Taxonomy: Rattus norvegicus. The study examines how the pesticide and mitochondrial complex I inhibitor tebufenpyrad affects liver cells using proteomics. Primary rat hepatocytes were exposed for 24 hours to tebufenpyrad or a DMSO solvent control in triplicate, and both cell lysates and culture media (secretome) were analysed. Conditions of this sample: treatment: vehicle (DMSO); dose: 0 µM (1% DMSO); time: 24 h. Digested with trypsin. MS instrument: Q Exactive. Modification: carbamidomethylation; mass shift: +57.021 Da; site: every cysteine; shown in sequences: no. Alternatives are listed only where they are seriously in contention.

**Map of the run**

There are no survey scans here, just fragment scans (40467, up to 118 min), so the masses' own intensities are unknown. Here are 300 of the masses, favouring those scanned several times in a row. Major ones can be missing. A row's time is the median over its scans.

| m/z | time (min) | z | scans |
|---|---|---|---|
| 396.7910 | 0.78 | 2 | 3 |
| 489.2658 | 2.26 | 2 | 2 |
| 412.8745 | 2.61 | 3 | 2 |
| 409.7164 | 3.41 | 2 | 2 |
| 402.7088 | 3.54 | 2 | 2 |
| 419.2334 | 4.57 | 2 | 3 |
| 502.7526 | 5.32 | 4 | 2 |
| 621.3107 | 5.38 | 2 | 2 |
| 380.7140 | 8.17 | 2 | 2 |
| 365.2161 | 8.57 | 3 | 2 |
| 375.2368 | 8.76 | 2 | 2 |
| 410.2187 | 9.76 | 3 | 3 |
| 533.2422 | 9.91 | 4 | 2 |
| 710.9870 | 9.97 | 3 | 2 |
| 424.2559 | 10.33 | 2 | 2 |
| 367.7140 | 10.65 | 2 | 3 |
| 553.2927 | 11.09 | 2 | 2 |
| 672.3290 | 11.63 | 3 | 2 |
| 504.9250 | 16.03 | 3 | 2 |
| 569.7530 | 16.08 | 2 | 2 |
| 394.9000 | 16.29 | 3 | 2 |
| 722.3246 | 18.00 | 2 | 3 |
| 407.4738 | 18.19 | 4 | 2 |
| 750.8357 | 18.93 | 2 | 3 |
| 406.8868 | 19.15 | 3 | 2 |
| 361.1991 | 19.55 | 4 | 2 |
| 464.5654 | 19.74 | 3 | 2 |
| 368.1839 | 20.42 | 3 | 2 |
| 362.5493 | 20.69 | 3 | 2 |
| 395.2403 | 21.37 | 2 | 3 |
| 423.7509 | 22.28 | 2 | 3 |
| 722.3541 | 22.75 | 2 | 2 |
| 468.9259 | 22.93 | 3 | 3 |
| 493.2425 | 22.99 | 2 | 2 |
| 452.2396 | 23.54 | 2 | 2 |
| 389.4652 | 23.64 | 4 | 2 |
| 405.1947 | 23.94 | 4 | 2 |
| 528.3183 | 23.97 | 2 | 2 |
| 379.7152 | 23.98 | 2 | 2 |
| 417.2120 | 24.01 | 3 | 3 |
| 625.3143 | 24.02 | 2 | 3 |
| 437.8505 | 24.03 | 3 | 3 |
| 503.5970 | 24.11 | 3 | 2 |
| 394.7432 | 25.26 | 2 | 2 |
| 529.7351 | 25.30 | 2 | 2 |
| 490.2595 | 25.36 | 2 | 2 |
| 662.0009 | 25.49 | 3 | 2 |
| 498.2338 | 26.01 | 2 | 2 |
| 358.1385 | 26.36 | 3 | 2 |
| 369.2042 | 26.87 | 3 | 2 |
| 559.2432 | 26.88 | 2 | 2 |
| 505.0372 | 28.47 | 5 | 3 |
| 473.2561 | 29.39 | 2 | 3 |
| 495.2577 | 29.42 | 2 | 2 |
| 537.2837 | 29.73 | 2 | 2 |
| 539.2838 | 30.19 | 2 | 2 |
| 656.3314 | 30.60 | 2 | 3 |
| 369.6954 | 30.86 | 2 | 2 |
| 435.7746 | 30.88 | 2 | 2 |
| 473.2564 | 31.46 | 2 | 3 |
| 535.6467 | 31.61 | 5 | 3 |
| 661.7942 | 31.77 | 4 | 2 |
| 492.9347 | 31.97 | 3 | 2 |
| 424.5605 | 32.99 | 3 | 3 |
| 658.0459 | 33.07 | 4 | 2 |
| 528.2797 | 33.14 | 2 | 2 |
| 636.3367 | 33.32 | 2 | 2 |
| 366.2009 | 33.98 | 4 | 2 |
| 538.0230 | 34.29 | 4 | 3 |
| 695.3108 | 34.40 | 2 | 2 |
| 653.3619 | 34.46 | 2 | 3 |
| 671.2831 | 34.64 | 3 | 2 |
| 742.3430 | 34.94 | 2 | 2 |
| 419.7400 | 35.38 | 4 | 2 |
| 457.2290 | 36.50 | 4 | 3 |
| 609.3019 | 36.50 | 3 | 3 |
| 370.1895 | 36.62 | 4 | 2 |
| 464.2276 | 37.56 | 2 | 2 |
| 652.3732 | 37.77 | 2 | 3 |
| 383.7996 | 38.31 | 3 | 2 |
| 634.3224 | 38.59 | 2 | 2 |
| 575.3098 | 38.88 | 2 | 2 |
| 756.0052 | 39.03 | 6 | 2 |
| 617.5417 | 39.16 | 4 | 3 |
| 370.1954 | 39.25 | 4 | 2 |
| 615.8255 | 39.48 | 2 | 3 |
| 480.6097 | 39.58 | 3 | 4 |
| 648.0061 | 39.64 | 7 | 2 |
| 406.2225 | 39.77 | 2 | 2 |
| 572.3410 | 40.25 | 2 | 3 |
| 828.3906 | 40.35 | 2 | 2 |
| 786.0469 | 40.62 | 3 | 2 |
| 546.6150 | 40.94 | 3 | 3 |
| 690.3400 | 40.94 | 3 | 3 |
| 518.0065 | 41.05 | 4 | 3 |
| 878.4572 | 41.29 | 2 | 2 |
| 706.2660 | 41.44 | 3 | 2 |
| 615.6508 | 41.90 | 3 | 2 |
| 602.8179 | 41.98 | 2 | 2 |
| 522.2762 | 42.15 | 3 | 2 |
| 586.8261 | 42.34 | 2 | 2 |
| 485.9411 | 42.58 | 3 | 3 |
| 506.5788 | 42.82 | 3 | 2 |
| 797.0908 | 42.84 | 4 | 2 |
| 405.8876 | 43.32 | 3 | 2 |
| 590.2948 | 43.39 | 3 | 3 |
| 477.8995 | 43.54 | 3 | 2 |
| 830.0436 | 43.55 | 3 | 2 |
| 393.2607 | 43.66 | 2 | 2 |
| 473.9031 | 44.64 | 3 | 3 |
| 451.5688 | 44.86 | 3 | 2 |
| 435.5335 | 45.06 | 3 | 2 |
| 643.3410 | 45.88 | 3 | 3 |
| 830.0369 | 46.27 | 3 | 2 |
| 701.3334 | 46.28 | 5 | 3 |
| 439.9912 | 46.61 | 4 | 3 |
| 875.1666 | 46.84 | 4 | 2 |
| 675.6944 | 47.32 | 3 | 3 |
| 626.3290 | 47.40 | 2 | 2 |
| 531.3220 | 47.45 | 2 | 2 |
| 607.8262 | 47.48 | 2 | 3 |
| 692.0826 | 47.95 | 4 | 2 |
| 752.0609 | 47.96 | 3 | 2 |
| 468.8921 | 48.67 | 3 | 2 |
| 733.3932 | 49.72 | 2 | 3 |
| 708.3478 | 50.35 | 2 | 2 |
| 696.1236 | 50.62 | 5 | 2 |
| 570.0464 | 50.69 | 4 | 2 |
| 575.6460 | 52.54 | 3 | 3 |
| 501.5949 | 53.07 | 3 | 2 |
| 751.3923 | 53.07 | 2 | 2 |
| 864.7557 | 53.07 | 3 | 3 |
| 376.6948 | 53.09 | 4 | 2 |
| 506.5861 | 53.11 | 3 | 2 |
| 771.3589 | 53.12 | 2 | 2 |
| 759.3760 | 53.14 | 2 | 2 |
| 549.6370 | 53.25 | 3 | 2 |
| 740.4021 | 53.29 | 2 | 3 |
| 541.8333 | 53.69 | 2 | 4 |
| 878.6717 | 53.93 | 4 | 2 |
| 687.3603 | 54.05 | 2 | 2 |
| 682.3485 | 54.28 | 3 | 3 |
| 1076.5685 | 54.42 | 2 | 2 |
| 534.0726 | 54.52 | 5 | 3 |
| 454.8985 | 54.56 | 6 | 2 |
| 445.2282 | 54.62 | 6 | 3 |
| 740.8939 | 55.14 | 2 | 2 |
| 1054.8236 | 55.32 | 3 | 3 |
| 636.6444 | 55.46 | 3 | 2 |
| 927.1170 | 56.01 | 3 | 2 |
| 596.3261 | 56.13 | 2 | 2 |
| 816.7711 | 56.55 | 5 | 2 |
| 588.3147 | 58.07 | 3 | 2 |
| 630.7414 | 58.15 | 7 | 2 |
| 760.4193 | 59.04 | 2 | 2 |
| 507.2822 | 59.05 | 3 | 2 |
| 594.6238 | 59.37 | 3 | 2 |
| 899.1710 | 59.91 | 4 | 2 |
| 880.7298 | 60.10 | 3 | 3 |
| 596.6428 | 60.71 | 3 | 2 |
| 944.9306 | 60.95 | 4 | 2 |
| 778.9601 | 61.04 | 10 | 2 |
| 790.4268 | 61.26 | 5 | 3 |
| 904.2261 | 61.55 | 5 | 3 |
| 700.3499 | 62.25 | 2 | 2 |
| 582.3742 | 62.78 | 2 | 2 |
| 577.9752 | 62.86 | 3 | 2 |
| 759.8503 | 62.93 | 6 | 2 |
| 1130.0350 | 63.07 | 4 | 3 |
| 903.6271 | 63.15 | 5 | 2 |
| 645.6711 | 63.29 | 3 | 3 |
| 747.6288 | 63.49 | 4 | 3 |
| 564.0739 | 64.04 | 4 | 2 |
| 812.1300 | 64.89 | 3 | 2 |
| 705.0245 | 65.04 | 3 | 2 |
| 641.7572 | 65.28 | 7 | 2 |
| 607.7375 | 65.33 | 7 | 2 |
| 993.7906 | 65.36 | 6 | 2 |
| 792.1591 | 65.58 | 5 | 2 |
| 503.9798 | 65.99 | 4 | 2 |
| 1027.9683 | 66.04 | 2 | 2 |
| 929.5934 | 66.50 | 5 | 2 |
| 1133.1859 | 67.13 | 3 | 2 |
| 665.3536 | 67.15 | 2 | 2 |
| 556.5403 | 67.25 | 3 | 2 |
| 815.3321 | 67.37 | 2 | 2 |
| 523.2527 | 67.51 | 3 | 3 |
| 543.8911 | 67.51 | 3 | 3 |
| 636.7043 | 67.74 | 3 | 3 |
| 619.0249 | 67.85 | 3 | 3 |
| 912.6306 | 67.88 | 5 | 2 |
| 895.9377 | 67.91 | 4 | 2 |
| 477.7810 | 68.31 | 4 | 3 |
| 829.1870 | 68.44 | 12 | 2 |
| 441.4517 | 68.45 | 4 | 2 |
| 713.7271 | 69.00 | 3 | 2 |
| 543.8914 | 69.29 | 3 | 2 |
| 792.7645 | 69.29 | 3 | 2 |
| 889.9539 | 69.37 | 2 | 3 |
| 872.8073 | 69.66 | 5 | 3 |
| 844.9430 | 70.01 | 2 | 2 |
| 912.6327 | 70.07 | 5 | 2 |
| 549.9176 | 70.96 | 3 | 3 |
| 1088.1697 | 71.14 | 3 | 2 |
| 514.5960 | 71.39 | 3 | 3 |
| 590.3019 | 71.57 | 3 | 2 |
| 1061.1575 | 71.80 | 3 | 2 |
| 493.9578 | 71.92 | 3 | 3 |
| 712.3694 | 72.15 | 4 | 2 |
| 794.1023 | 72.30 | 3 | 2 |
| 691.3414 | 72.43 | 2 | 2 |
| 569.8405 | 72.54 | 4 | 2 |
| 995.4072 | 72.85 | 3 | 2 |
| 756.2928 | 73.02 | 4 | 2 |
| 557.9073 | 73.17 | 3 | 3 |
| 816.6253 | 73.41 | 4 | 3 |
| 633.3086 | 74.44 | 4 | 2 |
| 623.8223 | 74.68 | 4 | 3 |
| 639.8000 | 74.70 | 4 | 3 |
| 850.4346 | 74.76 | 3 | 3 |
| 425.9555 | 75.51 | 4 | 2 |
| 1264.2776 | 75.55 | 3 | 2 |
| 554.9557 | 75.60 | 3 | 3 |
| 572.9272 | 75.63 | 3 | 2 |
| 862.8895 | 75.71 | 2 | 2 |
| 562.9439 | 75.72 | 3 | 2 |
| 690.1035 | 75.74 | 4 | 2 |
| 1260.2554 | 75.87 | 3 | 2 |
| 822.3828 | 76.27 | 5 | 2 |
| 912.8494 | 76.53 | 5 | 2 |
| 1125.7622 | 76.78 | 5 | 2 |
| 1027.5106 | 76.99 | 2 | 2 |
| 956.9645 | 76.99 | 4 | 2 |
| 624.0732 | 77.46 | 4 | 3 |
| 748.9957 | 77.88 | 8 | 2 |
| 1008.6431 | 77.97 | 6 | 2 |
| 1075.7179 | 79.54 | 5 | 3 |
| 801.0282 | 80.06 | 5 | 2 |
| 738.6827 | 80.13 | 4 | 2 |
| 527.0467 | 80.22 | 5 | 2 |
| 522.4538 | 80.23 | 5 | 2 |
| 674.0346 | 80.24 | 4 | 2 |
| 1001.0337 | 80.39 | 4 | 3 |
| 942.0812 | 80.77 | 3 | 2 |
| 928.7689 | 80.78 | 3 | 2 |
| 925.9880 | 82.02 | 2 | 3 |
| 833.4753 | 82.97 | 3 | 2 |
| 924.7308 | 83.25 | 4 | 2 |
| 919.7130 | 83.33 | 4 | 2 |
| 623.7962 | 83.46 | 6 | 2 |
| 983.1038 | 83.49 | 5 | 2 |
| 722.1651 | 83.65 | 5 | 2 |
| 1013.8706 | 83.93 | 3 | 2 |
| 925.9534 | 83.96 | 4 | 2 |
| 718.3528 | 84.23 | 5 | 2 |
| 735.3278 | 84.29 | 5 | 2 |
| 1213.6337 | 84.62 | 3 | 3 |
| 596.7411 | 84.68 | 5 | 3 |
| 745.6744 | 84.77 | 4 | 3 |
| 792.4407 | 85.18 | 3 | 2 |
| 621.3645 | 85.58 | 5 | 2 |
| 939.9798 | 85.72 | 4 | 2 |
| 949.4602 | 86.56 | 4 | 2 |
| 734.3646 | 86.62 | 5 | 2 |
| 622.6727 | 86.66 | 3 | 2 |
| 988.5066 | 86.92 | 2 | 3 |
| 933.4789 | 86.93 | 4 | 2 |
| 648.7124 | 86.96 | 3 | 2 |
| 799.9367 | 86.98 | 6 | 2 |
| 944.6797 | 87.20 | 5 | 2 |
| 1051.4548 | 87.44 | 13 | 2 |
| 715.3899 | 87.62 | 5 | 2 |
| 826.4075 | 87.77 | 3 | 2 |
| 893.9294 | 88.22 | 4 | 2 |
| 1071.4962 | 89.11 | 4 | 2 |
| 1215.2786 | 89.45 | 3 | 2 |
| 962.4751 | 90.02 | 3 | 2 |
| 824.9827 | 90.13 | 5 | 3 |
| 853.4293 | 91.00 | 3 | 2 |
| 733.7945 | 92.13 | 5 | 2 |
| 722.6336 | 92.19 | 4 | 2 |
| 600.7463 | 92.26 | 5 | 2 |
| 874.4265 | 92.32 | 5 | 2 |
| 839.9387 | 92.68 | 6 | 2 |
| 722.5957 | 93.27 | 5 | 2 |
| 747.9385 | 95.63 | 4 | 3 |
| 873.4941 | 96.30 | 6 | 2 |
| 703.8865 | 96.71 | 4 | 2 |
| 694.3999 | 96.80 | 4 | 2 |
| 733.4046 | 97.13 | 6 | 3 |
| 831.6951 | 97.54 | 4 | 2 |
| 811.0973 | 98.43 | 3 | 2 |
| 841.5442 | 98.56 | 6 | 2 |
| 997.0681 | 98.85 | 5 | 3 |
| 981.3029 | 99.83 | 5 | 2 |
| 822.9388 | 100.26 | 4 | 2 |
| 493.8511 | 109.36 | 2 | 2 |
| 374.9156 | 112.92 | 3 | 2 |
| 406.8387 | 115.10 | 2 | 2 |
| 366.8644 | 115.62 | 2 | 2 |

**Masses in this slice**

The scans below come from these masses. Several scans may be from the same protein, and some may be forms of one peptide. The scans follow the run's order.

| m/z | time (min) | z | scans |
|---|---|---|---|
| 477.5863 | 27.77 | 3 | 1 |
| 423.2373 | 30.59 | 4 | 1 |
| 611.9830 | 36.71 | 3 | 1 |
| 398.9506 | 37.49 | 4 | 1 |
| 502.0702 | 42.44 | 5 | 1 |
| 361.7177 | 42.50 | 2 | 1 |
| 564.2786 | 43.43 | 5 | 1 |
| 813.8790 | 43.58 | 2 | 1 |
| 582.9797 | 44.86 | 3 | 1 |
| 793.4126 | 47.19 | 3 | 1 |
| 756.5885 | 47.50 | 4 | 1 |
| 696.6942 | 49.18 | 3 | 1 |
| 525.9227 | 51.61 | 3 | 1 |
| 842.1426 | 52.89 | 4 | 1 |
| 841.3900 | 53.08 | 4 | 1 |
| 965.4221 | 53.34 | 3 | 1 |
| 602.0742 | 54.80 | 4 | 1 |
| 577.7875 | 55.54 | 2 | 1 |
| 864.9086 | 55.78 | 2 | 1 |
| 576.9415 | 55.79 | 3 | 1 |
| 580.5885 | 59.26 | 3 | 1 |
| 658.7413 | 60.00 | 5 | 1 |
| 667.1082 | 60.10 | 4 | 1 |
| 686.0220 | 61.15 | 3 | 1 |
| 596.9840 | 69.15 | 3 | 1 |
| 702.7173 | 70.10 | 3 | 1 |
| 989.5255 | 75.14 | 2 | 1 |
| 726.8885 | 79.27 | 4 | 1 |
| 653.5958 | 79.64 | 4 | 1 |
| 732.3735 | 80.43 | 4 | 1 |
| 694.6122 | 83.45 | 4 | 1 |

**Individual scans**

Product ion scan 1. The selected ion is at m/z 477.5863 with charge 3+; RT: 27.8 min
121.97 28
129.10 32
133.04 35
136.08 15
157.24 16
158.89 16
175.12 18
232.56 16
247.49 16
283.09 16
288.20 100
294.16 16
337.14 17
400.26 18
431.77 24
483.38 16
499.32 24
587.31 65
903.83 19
Ions assigned: 175.12 y1; 288.20 y2; 587.31 y5; 294.16 y5++; 400.26 b4; 499.32 b5; 133.04 Imm-C(cam)
Candidate: KGTLVCANPSDLR
Estimated probability: 0.90

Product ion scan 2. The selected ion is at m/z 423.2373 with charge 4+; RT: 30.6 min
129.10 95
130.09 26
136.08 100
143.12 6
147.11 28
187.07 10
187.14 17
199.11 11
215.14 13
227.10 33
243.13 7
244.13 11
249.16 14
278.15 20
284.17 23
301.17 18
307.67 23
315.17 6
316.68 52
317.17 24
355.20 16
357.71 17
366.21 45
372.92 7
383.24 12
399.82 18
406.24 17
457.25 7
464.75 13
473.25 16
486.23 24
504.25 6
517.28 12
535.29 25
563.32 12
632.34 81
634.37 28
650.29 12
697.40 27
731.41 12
Ions assigned: 147.11 y1; 278.15 y2; 406.24 y3; 535.29 y4; 632.34 y5; 316.68 y5++; 129.10 b2++; 473.25 b8++; 130.09 y1-NH3; 517.28 y4-H2O; 307.67 y5-H2O++; 457.25 y8-H2O++; 315.17 b5-NH3++; 464.75 b8-NH3++; 187.07 internal EG; 199.11 internal PE-CO; 215.14 internal LE-CO; 227.10 internal PE; 243.13 internal LE; 355.20 internal KPE; 486.23 internal PEKM; 136.08 Imm-Y
Candidate: KKPEYLEGLPEKMK
Estimated probability: 0.99

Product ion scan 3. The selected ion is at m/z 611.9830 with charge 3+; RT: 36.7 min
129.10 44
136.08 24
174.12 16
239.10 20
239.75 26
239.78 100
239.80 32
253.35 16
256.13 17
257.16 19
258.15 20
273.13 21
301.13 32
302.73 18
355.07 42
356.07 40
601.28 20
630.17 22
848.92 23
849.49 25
Ions assigned: 849.49 y8; 848.92 y16++; 301.13 b2; 601.28 b5; 129.10 y1-H2O; 257.16 y2-H2O; 258.15 y2-NH3; 273.13 a2; 136.08 Imm-Y
Candidate: HYGDKPVGMGGTFLVQK
Estimated probability: 0.90

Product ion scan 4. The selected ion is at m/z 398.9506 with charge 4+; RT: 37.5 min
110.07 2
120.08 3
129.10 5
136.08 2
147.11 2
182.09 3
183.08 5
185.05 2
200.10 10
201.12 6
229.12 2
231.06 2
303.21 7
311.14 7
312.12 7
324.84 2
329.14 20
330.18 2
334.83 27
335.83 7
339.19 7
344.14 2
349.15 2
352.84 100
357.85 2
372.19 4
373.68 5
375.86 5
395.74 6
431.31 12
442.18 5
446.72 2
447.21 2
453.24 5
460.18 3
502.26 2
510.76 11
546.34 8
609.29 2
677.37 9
Ions assigned: 147.11 y1; 303.21 y2; 431.31 y3; 546.34 y4; 677.37 y5; 339.19 y5++; 395.74 y6++; 453.24 y7++; 510.76 y8++; 200.10 b2; 329.14 b3; 460.18 b4; 129.10 y1-H2O; 330.18 y5-H2O++; 502.26 y8-NH3++; 182.09 b2-H2O; 183.08 b2-NH3; 311.14 b3-H2O; 312.12 b3-NH3; 442.18 b4-H2O; 201.12 internal LD-CO; 229.12 internal LD; 231.06 internal DD; 344.14 internal LDD
Candidate: QAEMLDDLMDKRK
Estimated probability: 0.99

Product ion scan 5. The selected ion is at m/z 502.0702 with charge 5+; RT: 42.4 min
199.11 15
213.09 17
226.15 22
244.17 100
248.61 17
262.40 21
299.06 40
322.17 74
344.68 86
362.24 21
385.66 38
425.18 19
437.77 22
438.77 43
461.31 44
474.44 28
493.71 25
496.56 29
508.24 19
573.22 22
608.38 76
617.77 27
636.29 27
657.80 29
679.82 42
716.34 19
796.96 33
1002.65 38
Ions assigned: 362.24 y3; 461.31 y4; 608.38 y5; 1002.65 y9; 796.96 y15++; 716.34 b5; 425.18 internal NYF
Candidate: YKNYFPTSGGCTKPAIIFVSKK
Estimated probability: 0.90

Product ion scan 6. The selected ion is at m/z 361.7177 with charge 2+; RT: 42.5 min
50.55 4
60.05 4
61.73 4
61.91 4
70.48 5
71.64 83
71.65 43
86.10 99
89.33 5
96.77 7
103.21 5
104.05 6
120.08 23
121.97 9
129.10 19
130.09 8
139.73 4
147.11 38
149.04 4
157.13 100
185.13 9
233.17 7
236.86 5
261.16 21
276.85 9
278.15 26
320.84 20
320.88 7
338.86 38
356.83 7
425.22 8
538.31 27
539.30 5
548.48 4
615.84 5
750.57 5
Ions assigned: no ion series assigned
Candidate: no reliable match

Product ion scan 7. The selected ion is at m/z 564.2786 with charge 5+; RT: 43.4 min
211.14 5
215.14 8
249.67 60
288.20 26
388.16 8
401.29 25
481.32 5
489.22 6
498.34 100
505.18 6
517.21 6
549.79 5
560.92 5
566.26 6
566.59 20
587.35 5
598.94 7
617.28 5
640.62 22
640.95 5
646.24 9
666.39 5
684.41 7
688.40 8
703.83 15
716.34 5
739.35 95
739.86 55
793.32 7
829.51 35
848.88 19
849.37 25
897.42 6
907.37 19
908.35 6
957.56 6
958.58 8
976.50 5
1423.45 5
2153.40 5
Ions assigned: 288.20 y2; 401.29 y3; 498.34 y4; 249.67 y4++; 684.41 y6; 388.16 b3; 517.21 b4; 646.24 b5; 793.32 b6; 907.37 b7; 481.32 y4-NH3; 666.39 y6-H2O; 211.14 internal PL; 215.14 internal IT
Candidate: SYHEEFNPPKEAMKDDITGEPLIR selected as M+1
Estimated probability: 0.90

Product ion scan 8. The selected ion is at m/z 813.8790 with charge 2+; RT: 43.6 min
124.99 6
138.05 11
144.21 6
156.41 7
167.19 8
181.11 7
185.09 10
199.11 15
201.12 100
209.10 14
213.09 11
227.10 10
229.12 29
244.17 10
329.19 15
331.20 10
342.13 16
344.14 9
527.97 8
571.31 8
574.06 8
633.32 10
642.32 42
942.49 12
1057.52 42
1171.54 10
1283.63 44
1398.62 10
Ions assigned: 329.19 y3; 571.31 y5; 942.49 y8; 1057.52 y9; 1283.63 y11; 642.32 y11++; 1398.62 y12; 229.12 b2; 344.14 b3; 201.12 a2; 185.09 internal DP-CO; 199.11 internal PE-CO; 213.09 internal DP; 227.10 internal PE; 342.13 internal DPE
Candidate: DIDPEDEELELGPR
Estimated probability: 0.90

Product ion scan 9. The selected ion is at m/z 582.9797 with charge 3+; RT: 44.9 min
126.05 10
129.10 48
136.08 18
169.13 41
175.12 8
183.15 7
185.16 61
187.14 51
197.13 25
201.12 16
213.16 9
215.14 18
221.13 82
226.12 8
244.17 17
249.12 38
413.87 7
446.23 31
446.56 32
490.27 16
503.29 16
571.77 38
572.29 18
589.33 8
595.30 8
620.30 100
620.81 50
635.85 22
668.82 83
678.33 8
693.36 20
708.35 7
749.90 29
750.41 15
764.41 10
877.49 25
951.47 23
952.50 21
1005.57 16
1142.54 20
Ions assigned: 175.12 y1; 503.29 y5; 764.41 y7; 877.49 y8; 1005.57 y9; 635.85 y12++; 693.36 y13++; 749.90 y14++; 249.12 b2; 221.13 a2
Candidate: TFLDAGHKLNFAVASR
Estimated probability: 0.99

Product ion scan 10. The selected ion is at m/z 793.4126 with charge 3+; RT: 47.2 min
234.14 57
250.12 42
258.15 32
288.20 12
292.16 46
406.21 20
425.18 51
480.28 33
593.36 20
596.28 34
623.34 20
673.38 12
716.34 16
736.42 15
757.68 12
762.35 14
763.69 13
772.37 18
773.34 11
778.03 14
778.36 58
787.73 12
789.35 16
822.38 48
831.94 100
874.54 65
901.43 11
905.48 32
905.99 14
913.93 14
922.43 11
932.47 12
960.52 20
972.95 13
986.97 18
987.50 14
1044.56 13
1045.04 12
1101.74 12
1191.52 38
Compared with scan 5, this peptide measures about 128.10 Da lighter. Shared peaks include that scan's b5. Shifted by that mass: that scan's y3 to 234.14 (y2 here), y5 to 480.28 (y4 here), y9 to 874.54 (y8 here).
Ions assigned: 234.14 y2; 480.28 y4; 593.36 y5; 874.54 y8; 831.94 y16++; 905.48 y17++; 292.16 b2; 406.21 b3; 716.34 b5; 623.34 y11-H2O++; 787.73 precursor-NH3+++; 425.18 internal NYF
Candidate: YKNYFPTSGGCTKPAIIFVSK
Estimated probability: 0.90

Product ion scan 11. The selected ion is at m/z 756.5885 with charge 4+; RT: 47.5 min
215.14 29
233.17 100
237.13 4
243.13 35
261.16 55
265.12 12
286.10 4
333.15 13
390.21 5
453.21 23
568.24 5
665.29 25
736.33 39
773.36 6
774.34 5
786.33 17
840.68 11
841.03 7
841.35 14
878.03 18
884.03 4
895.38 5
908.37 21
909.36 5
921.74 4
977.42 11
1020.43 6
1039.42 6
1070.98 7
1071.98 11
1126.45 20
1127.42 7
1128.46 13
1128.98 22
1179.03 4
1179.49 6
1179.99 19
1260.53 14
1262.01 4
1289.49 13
Ions assigned: 453.21 y3; 568.24 y4; 665.29 y5; 333.15 y5++; 736.33 y6; 908.37 y8; 1039.42 y9; 1126.45 y10; 1289.49 y11; 773.36 y13++; 895.38 y15++; 1020.43 y17++; 1070.98 y18++; 1128.46 y19++; 786.33 y20+++; 1260.53 y21++; 840.68 y21+++; 261.16 b2; 233.17 a2; 215.14 internal LE-CO; 237.13 internal YT-CO; 243.13 internal LE; 265.12 internal YT; 390.21 internal FLE
Candidate: LFLEYTDTSYEDKKYSMGDAPDYDR selected as M+1
Estimated probability: 0.99

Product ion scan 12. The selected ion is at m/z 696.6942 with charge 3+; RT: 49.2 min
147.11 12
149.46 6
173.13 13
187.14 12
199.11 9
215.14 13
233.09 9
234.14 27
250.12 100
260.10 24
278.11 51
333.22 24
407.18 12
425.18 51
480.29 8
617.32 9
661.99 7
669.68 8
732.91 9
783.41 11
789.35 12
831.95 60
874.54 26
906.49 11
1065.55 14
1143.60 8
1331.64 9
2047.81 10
Ions assigned: 147.11 y1; 234.14 y2; 333.22 y3; 480.29 y4; 874.54 y8; 732.91 y14++; 783.41 y15++; 831.95 y16++; 278.11 b2; 425.18 b3; 260.10 b2-H2O; 407.18 b3-H2O; 250.12 a2; 199.11 internal PT
Candidate: NYFPTSGGCTKPAIIFVSK selected as M+1
Estimated probability: 0.99

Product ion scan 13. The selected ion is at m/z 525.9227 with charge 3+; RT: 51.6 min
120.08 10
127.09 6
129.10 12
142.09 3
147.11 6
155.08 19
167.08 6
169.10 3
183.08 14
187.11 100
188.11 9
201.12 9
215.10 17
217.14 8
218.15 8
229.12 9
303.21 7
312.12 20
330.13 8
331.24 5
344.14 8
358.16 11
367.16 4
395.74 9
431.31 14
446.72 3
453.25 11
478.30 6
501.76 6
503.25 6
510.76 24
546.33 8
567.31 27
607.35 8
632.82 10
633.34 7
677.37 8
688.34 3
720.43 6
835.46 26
Relative to scan 4, the neutral mass is about 17.03 Da lighter. Recurring here: that scan's y1, y2, y3, y4, y5, y6++, y7++ and y8++. Moved by the same mass: that scan's b2 to 183.08, b3 to 312.12.
Ions assigned: 147.11 y1; 303.21 y2; 431.31 y3; 546.33 y4; 677.37 y5; 395.74 y6++; 453.25 y7++; 510.76 y8++; 567.31 y9++; 632.82 y10++; 183.08 b2; 312.12 b3; 129.10 y1-H2O; 501.76 y8-H2O++; 688.34 y11-H2O++; 155.08 a2; 344.14 internal LDD
Candidate: [Gln->pyro-Glu]-QAEMLDDLMDKRK
Estimated probability: 0.99
Probably co-isolated: DVDLEFLAK, charge 2, m/z 525.28; its peaks: 215.10 b2; 218.15 y2; 330.13 b3; 331.24 y3; 478.30 y4; 720.43 y6; 835.46 y7

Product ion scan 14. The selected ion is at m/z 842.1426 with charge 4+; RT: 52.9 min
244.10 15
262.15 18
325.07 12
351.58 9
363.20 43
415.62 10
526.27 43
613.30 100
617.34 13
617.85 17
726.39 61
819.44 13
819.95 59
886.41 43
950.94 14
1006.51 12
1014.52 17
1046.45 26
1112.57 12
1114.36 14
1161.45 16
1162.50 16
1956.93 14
Ions assigned: 262.15 y2; 363.20 y3; 526.27 y4; 613.30 y5; 726.39 y6; 886.41 y7; 1046.45 y8; 617.34 b11++; 819.44 b15++; 1014.52 b18++; 244.10 internal QD
Candidate: EVLKAEQGHQLFSLGFQDSSDCCLSYTSR selected as M+3
Estimated probability: 0.90

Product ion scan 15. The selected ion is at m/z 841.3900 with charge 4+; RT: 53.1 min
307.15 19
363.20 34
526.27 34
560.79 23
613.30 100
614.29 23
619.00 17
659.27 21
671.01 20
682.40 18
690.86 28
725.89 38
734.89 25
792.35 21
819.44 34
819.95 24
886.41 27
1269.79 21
Ions assigned: 363.20 y3; 526.27 y4; 613.30 y5; 307.15 y5++; 886.41 y7; 560.79 b10++; 690.86 b12++; 819.44 b15++; 659.27 y11-H2O++
Candidate: EVLKAEQGHQLFSLGFQDSSDCCLSYTSR
Estimated probability: 0.90

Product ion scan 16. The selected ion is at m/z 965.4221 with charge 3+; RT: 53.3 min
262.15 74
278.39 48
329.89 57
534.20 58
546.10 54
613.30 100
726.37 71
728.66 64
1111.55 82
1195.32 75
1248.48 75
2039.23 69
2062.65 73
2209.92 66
Ions assigned: 262.15 y2; 613.30 y5; 726.37 y6; 1248.48 y10; 1111.55 b10
Candidate: AEQGHQLFSLGFQDSSDCCLSYTSR selected as M+1
Estimated probability: 0.60
Next best: something unlisted (0.40)

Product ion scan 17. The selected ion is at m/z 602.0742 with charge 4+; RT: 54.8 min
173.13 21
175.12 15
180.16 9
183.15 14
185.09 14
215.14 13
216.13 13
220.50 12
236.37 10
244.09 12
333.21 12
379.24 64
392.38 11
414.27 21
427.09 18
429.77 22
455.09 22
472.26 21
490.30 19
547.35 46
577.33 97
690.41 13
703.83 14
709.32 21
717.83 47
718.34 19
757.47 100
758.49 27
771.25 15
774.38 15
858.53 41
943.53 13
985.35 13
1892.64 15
Ions assigned: 333.21 y3; 547.35 y5; 757.47 y7; 379.24 y7++; 858.53 y8; 429.77 y8++; 216.13 b2; 717.83 b13++; 774.38 b14++; 215.14 y4-NH3++; 709.32 b13-NH3++; 244.09 internal NE
Candidate: SKEAWDAGKFANEITPITISVK
Estimated probability: 0.90

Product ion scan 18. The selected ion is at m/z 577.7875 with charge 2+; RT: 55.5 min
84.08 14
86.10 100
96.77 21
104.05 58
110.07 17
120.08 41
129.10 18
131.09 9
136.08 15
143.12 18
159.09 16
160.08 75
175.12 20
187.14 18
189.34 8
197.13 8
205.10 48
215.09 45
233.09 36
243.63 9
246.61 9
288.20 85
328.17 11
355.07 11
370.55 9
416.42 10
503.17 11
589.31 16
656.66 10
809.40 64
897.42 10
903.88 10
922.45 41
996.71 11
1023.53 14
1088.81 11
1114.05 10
Ions assigned: 175.12 y1; 288.20 y2; 589.31 y4; 809.40 y6; 1023.53 y8; 233.09 b2; 215.09 b2-H2O; 328.17 b3-H2O; 205.10 a2; 86.10 Imm-L/I; 104.05 Imm-M; 136.08 Imm-Y; 159.09 Imm-W
Candidate: MTLGYWDIR
Estimated probability: 0.99

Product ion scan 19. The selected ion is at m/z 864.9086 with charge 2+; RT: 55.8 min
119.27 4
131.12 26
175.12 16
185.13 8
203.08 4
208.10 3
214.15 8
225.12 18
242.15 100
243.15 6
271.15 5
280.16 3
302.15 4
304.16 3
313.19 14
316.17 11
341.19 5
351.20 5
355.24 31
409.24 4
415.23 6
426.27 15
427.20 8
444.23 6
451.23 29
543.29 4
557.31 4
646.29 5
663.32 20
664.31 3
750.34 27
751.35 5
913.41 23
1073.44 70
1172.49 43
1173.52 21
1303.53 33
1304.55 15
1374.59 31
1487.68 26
Ions assigned: 175.12 y1; 304.16 y2; 451.23 y3; 663.32 y5; 750.34 y6; 913.41 y7; 1073.44 y8; 1172.49 y9; 1303.53 y10; 1374.59 y11; 1487.68 y12; 242.15 b2; 355.24 b3; 426.27 b4; 557.31 b5; 646.29 y5-NH3; 225.12 b2-NH3; 409.24 b4-NH3; 214.15 a2; 185.13 internal LA; 203.08 internal AM; 302.15 internal AMV; 313.19 internal QLA; 316.17 internal LAM; 444.23 internal QLAM
Candidate: LQLAMVCYSPDFER
Estimated probability: 0.99

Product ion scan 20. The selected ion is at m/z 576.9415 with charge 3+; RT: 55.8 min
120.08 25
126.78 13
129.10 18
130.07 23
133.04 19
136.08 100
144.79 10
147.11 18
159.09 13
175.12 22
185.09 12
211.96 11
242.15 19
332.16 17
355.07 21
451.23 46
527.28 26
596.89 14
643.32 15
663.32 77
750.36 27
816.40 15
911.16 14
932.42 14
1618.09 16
The same neutral mass as scan 19, in a different charge state and at about the same time. Recurring here: that scan's b2, y1, y3 and y5.
Ions assigned: 175.12 y1; 451.23 y3; 663.32 y5; 332.16 y5++; 750.36 y6; 242.15 b2; 816.40 b7; 185.09 internal SP; 120.08 Imm-F; 133.04 Imm-C(cam); 136.08 Imm-Y
Candidate: LQLAMVCYSPDFER
Estimated probability: 0.90

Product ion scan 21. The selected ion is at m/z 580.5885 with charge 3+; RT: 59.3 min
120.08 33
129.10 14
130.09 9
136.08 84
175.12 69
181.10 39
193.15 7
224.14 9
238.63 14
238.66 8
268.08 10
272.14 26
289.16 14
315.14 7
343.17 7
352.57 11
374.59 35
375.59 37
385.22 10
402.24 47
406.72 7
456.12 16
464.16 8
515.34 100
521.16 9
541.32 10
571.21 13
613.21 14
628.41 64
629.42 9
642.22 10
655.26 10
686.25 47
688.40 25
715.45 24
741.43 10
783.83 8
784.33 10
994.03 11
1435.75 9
Ions assigned: no ion series assigned
Candidate: no reliable match

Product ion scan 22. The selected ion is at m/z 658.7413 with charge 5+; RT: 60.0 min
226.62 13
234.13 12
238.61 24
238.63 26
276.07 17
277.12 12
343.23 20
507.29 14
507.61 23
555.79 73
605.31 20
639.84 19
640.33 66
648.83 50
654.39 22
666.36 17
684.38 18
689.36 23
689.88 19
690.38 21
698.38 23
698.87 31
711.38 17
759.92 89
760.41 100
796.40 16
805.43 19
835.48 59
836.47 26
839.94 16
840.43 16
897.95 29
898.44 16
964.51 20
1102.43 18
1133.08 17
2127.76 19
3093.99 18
Ions assigned: 343.23 y3; 835.48 y7; 964.51 y8; 711.38 y12++; 759.92 y13++; 839.94 y14++; 555.79 b10++; 605.31 b11++; 648.83 b12++; 698.38 b13++; 805.43 b15++; 639.84 b12-H2O++; 640.33 b12-NH3++; 689.36 b13-H2O++; 796.40 b15-H2O++; 276.07 internal DC
Candidate: GLKDNFAHVQVSVVDCPDLTKEPFTFPVK selected as M+2
Estimated probability: 0.90

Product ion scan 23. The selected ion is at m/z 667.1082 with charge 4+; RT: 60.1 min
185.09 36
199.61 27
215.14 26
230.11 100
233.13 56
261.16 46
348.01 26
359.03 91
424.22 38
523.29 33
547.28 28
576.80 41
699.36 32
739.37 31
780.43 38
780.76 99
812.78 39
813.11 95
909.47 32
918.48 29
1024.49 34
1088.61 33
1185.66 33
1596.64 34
Ions assigned: 261.16 y2; 424.22 y3; 523.29 y4; 739.37 y6; 909.47 y8; 1024.49 y9; 576.80 y10++; 1088.61 y20++; 780.43 y21+++; 812.78 y22+++; 230.11 b3; 699.36 b14-NH3++; 780.76 y21+++ isotope; 813.11 y22+++ isotope
Candidate: GATPYGGVKLEDLIVKDGLTDVYNK
Estimated probability: 0.90

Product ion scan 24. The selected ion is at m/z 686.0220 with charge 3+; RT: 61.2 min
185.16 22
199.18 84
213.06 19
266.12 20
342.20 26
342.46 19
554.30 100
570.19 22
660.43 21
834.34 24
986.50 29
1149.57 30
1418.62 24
Ions assigned: 554.30 y5; 986.50 y9; 1149.57 y10; 342.20 b3; 199.18 a2
Candidate: LIDLLDSHYFGVEPPQGR
Estimated probability: 0.60
Next best: something unlisted (0.40)

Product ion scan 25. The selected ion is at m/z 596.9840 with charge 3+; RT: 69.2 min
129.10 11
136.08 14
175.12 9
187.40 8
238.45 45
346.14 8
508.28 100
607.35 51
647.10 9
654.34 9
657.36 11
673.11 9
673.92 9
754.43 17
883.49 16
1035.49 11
Ions assigned: 175.12 y1; 508.28 y4; 607.35 y5; 754.43 y6; 657.36 b6
Candidate: KVNSLDFTEFVSVFR selected as M+1
Estimated probability: 0.90

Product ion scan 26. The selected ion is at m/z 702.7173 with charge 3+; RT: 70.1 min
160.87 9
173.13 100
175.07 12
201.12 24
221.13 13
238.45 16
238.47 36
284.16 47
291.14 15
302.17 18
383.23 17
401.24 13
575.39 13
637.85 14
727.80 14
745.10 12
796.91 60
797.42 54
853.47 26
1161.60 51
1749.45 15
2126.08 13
Ions assigned: 1161.60 y11; 637.85 y12++; 796.91 y16++; 853.47 y17++; 201.12 b2; 302.17 b3; 401.24 b4; 284.16 b3-H2O; 383.23 b4-H2O; 173.13 a2
Candidate: SITVIGGGFLGSELACALGRK
Estimated probability: 0.90

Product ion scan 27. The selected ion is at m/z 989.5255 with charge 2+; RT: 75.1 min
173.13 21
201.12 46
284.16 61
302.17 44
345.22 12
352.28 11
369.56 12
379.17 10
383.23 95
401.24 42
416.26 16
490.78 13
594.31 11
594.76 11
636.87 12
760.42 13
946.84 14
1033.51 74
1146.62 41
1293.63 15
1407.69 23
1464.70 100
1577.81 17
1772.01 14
Compared with scan 26, this peptide measures about 128.09 Da lighter. Recurring here: that scan's b2, b3 and b4. Shifted by that mass: that scan's y11 to 1033.51 (y10 here).
Ions assigned: 345.22 y3; 416.26 y4; 760.42 y7; 1033.51 y10; 1407.69 y14; 1464.70 y15; 1577.81 y16; 201.12 b2; 302.17 b3; 401.24 b4; 284.16 b3-H2O; 383.23 b4-H2O; 173.13 a2
Candidate: SITVIGGGFLGSELACALGR
Estimated probability: 0.90

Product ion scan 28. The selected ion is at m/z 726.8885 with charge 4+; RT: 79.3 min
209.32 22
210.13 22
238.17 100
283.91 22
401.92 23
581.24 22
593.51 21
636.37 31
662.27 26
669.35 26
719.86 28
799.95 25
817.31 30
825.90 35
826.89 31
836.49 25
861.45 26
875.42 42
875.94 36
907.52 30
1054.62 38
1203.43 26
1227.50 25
Ions assigned: 636.37 y6; 836.49 y8; 907.52 y9; 719.86 b13++; 825.90 b15++; 875.42 b16++
Candidate: KRGIHCAIDASQTPDVVFASILAAFSK selected as M+2
Estimated probability: 0.90

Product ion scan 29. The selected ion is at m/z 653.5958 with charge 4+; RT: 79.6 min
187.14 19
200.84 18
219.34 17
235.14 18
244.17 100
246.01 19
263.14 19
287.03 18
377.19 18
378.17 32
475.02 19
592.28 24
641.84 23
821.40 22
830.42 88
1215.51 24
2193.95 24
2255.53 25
Ions assigned: 244.17 y2; 641.84 y10++; 830.42 y13++; 187.14 a2; 235.14 internal YV-CO; 263.14 internal YV; 378.17 internal YVD
Candidate: ITYVDFLVYDVLDQHRIFEPK selected as M+1
Estimated probability: 0.60
Next best: something unlisted (0.40)

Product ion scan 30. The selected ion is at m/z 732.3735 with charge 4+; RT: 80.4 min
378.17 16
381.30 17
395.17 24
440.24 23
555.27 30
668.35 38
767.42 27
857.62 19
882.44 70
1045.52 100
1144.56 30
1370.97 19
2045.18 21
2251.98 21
Ions assigned: 440.24 y3; 555.27 y4; 668.35 y5; 767.42 y6; 882.44 y7; 1045.52 y8; 1144.56 y9; 395.17 b3-NH3; 378.17 internal YVD
Candidate: QPWFAGNKITYVDFLVYDVLDQHR selected as M+2
Estimated probability: 0.65
Next best: QPWFAGN[Deamidated]KITYVDFLVYDVLDQHR selected as M+1 (0.15); Q[Deamidated]PWFAGNKITYVDFLVYDVLDQHR selected as M+1 (0.10)
The extra dalton could be deamidation or an isotope peak.

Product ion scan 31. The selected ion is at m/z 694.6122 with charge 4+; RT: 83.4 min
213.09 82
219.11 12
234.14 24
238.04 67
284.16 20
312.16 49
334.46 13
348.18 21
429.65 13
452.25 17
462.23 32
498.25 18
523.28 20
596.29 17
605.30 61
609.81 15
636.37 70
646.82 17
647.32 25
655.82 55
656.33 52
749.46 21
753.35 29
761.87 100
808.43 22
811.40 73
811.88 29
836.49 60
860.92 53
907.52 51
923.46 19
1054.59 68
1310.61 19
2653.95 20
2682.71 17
Ions assigned: 234.14 y2; 452.25 y4; 523.28 y5; 636.37 y6; 749.46 y7; 836.49 y8; 907.52 y9; 1054.59 y10; 348.18 b6++; 808.43 b7; 923.46 b8; 462.23 b8++; 605.30 b11++; 1310.61 b12; 655.82 b12++; 761.87 b14++; 811.40 b15++; 860.92 b16++; 596.29 b11-H2O++; 646.82 b12-H2O++; 647.32 b12-NH3++; 753.35 b14-NH3++; 213.09 internal PD; 219.11 internal FA; 312.16 internal PDV
Candidate: RGIHCAIDASQTPDVVFASILAAFSK selected as M+1
Estimated probability: 0.99

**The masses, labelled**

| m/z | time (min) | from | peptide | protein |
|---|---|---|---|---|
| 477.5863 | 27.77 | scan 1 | KGTLVCANPSDLR | Ccl9 |
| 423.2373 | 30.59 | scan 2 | KKPEYLEGLPEKMK | Gstm2 |
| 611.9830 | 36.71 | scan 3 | HYGDKPVGMGGTFLVQK | Ester hydrolase C11orf54 homolog (Q5U2Q3) |
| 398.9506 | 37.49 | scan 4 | QAEMLDDLMDKRK | Ak2 |
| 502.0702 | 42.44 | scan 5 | YKNYFPTSGGCTKPAIIFVSKK | Ccl9 |
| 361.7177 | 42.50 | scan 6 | unknown | - |
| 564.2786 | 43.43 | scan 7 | SYHEEFNPPKEAMKDDITGEPLIR selected as M+1 | Ak2 |
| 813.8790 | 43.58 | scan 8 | DIDPEDEELELGPR | Proc |
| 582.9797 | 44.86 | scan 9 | TFLDAGHKLNFAVASR | Pdia3 |
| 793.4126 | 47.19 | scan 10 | YKNYFPTSGGCTKPAIIFVSK | Ccl9 |
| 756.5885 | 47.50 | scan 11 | LFLEYTDTSYEDKKYSMGDAPDYDR selected as M+1 | Gstm2 |
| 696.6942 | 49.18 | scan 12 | NYFPTSGGCTKPAIIFVSK selected as M+1 | Ccl9 |
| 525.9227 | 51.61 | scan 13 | [Gln->pyro-Glu]-QAEMLDDLMDKRK | Ak2 |
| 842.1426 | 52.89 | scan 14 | EVLKAEQGHQLFSLGFQDSSDCCLSYTSR selected as M+3 | Ccl9 |
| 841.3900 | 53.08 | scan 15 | EVLKAEQGHQLFSLGFQDSSDCCLSYTSR | Ccl9 |
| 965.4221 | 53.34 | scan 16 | AEQGHQLFSLGFQDSSDCCLSYTSR selected as M+1 (uncertain) | Ccl9, if the peptide is right |
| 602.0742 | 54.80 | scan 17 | SKEAWDAGKFANEITPITISVK | Acat1 |
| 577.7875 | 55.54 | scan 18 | MTLGYWDIR | Gstm2 (or a close relative) |
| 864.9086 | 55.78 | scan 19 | LQLAMVCYSPDFER | Gstm2 |
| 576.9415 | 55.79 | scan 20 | LQLAMVCYSPDFER | Gstm2 |
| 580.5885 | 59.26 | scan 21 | unknown | - |
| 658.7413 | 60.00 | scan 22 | GLKDNFAHVQVSVVDCPDLTKEPFTFPVK selected as M+2 | Ester hydrolase C11orf54 homolog (Q5U2Q3) |
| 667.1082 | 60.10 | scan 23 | GATPYGGVKLEDLIVKDGLTDVYNK | Acat1 |
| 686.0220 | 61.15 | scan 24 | LIDLLDSHYFGVEPPQGR (uncertain) | Urad, if the peptide is right |
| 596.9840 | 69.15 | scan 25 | KVNSLDFTEFVSVFR selected as M+1 | Urad |
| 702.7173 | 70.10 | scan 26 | SITVIGGGFLGSELACALGRK | Aifm1 |
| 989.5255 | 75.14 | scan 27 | SITVIGGGFLGSELACALGR | Aifm1 |
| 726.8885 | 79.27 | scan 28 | KRGIHCAIDASQTPDVVFASILAAFSK selected as M+2 | Ak2 |
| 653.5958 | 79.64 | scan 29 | ITYVDFLVYDVLDQHRIFEPK selected as M+1 (uncertain) | Gstm2, if the peptide is right |
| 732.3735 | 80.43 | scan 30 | QPWFAGNKITYVDFLVYDVLDQHR selected as M+2 (uncertain) | Gstm2 |
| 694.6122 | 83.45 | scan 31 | RGIHCAIDASQTPDVVFASILAAFSK selected as M+1 | Ak2 |

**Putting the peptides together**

- Scans 1, 5, 10, 12, 14 and 15: 5 peptides of C-C motif chemokine ligand 9 (Ccl9, Q5FVN3). These scans cover residues 31-59 and 65-98 of its 117 residues. Scan 16 may belong here too.
- Scans 2, 11, 18, 19, 20 and 30: 5 peptides of Glutathione S-transferase Mu 2 (Gstm2, P08010). These scans cover residues 3-11, 19-43, 109-136 and 145-168 of its 218 residues. 1 of the peptides could also come from a close relative. Scan 29 may belong here too.
- Scans 3 and 22: 2 peptides of Ester hydrolase C11orf54 homolog (Q5U2Q3). These scans cover residues 23-51 and 195-211 of its 315 residues.
- Scans 4, 7, 13, 28 and 31: 4 peptides of Adenylate kinase 2, mitochondrial (Ak2, P29410). These scans cover residues 107-119, 151-174 and 203-229 of its 239 residues.
- Scans 17 and 23: 2 peptides of Acetyl-CoA acetyltransferase, mitochondrial (Acat1, P17764). These scans cover residues 163-187 and 219-240 of its 424 residues.
- Scans 26 and 27: 2 peptides of Apoptosis-inducing factor 1, mitochondrial (Aifm1, Q9JM53). These scans cover residues 301-321 of its 612 residues.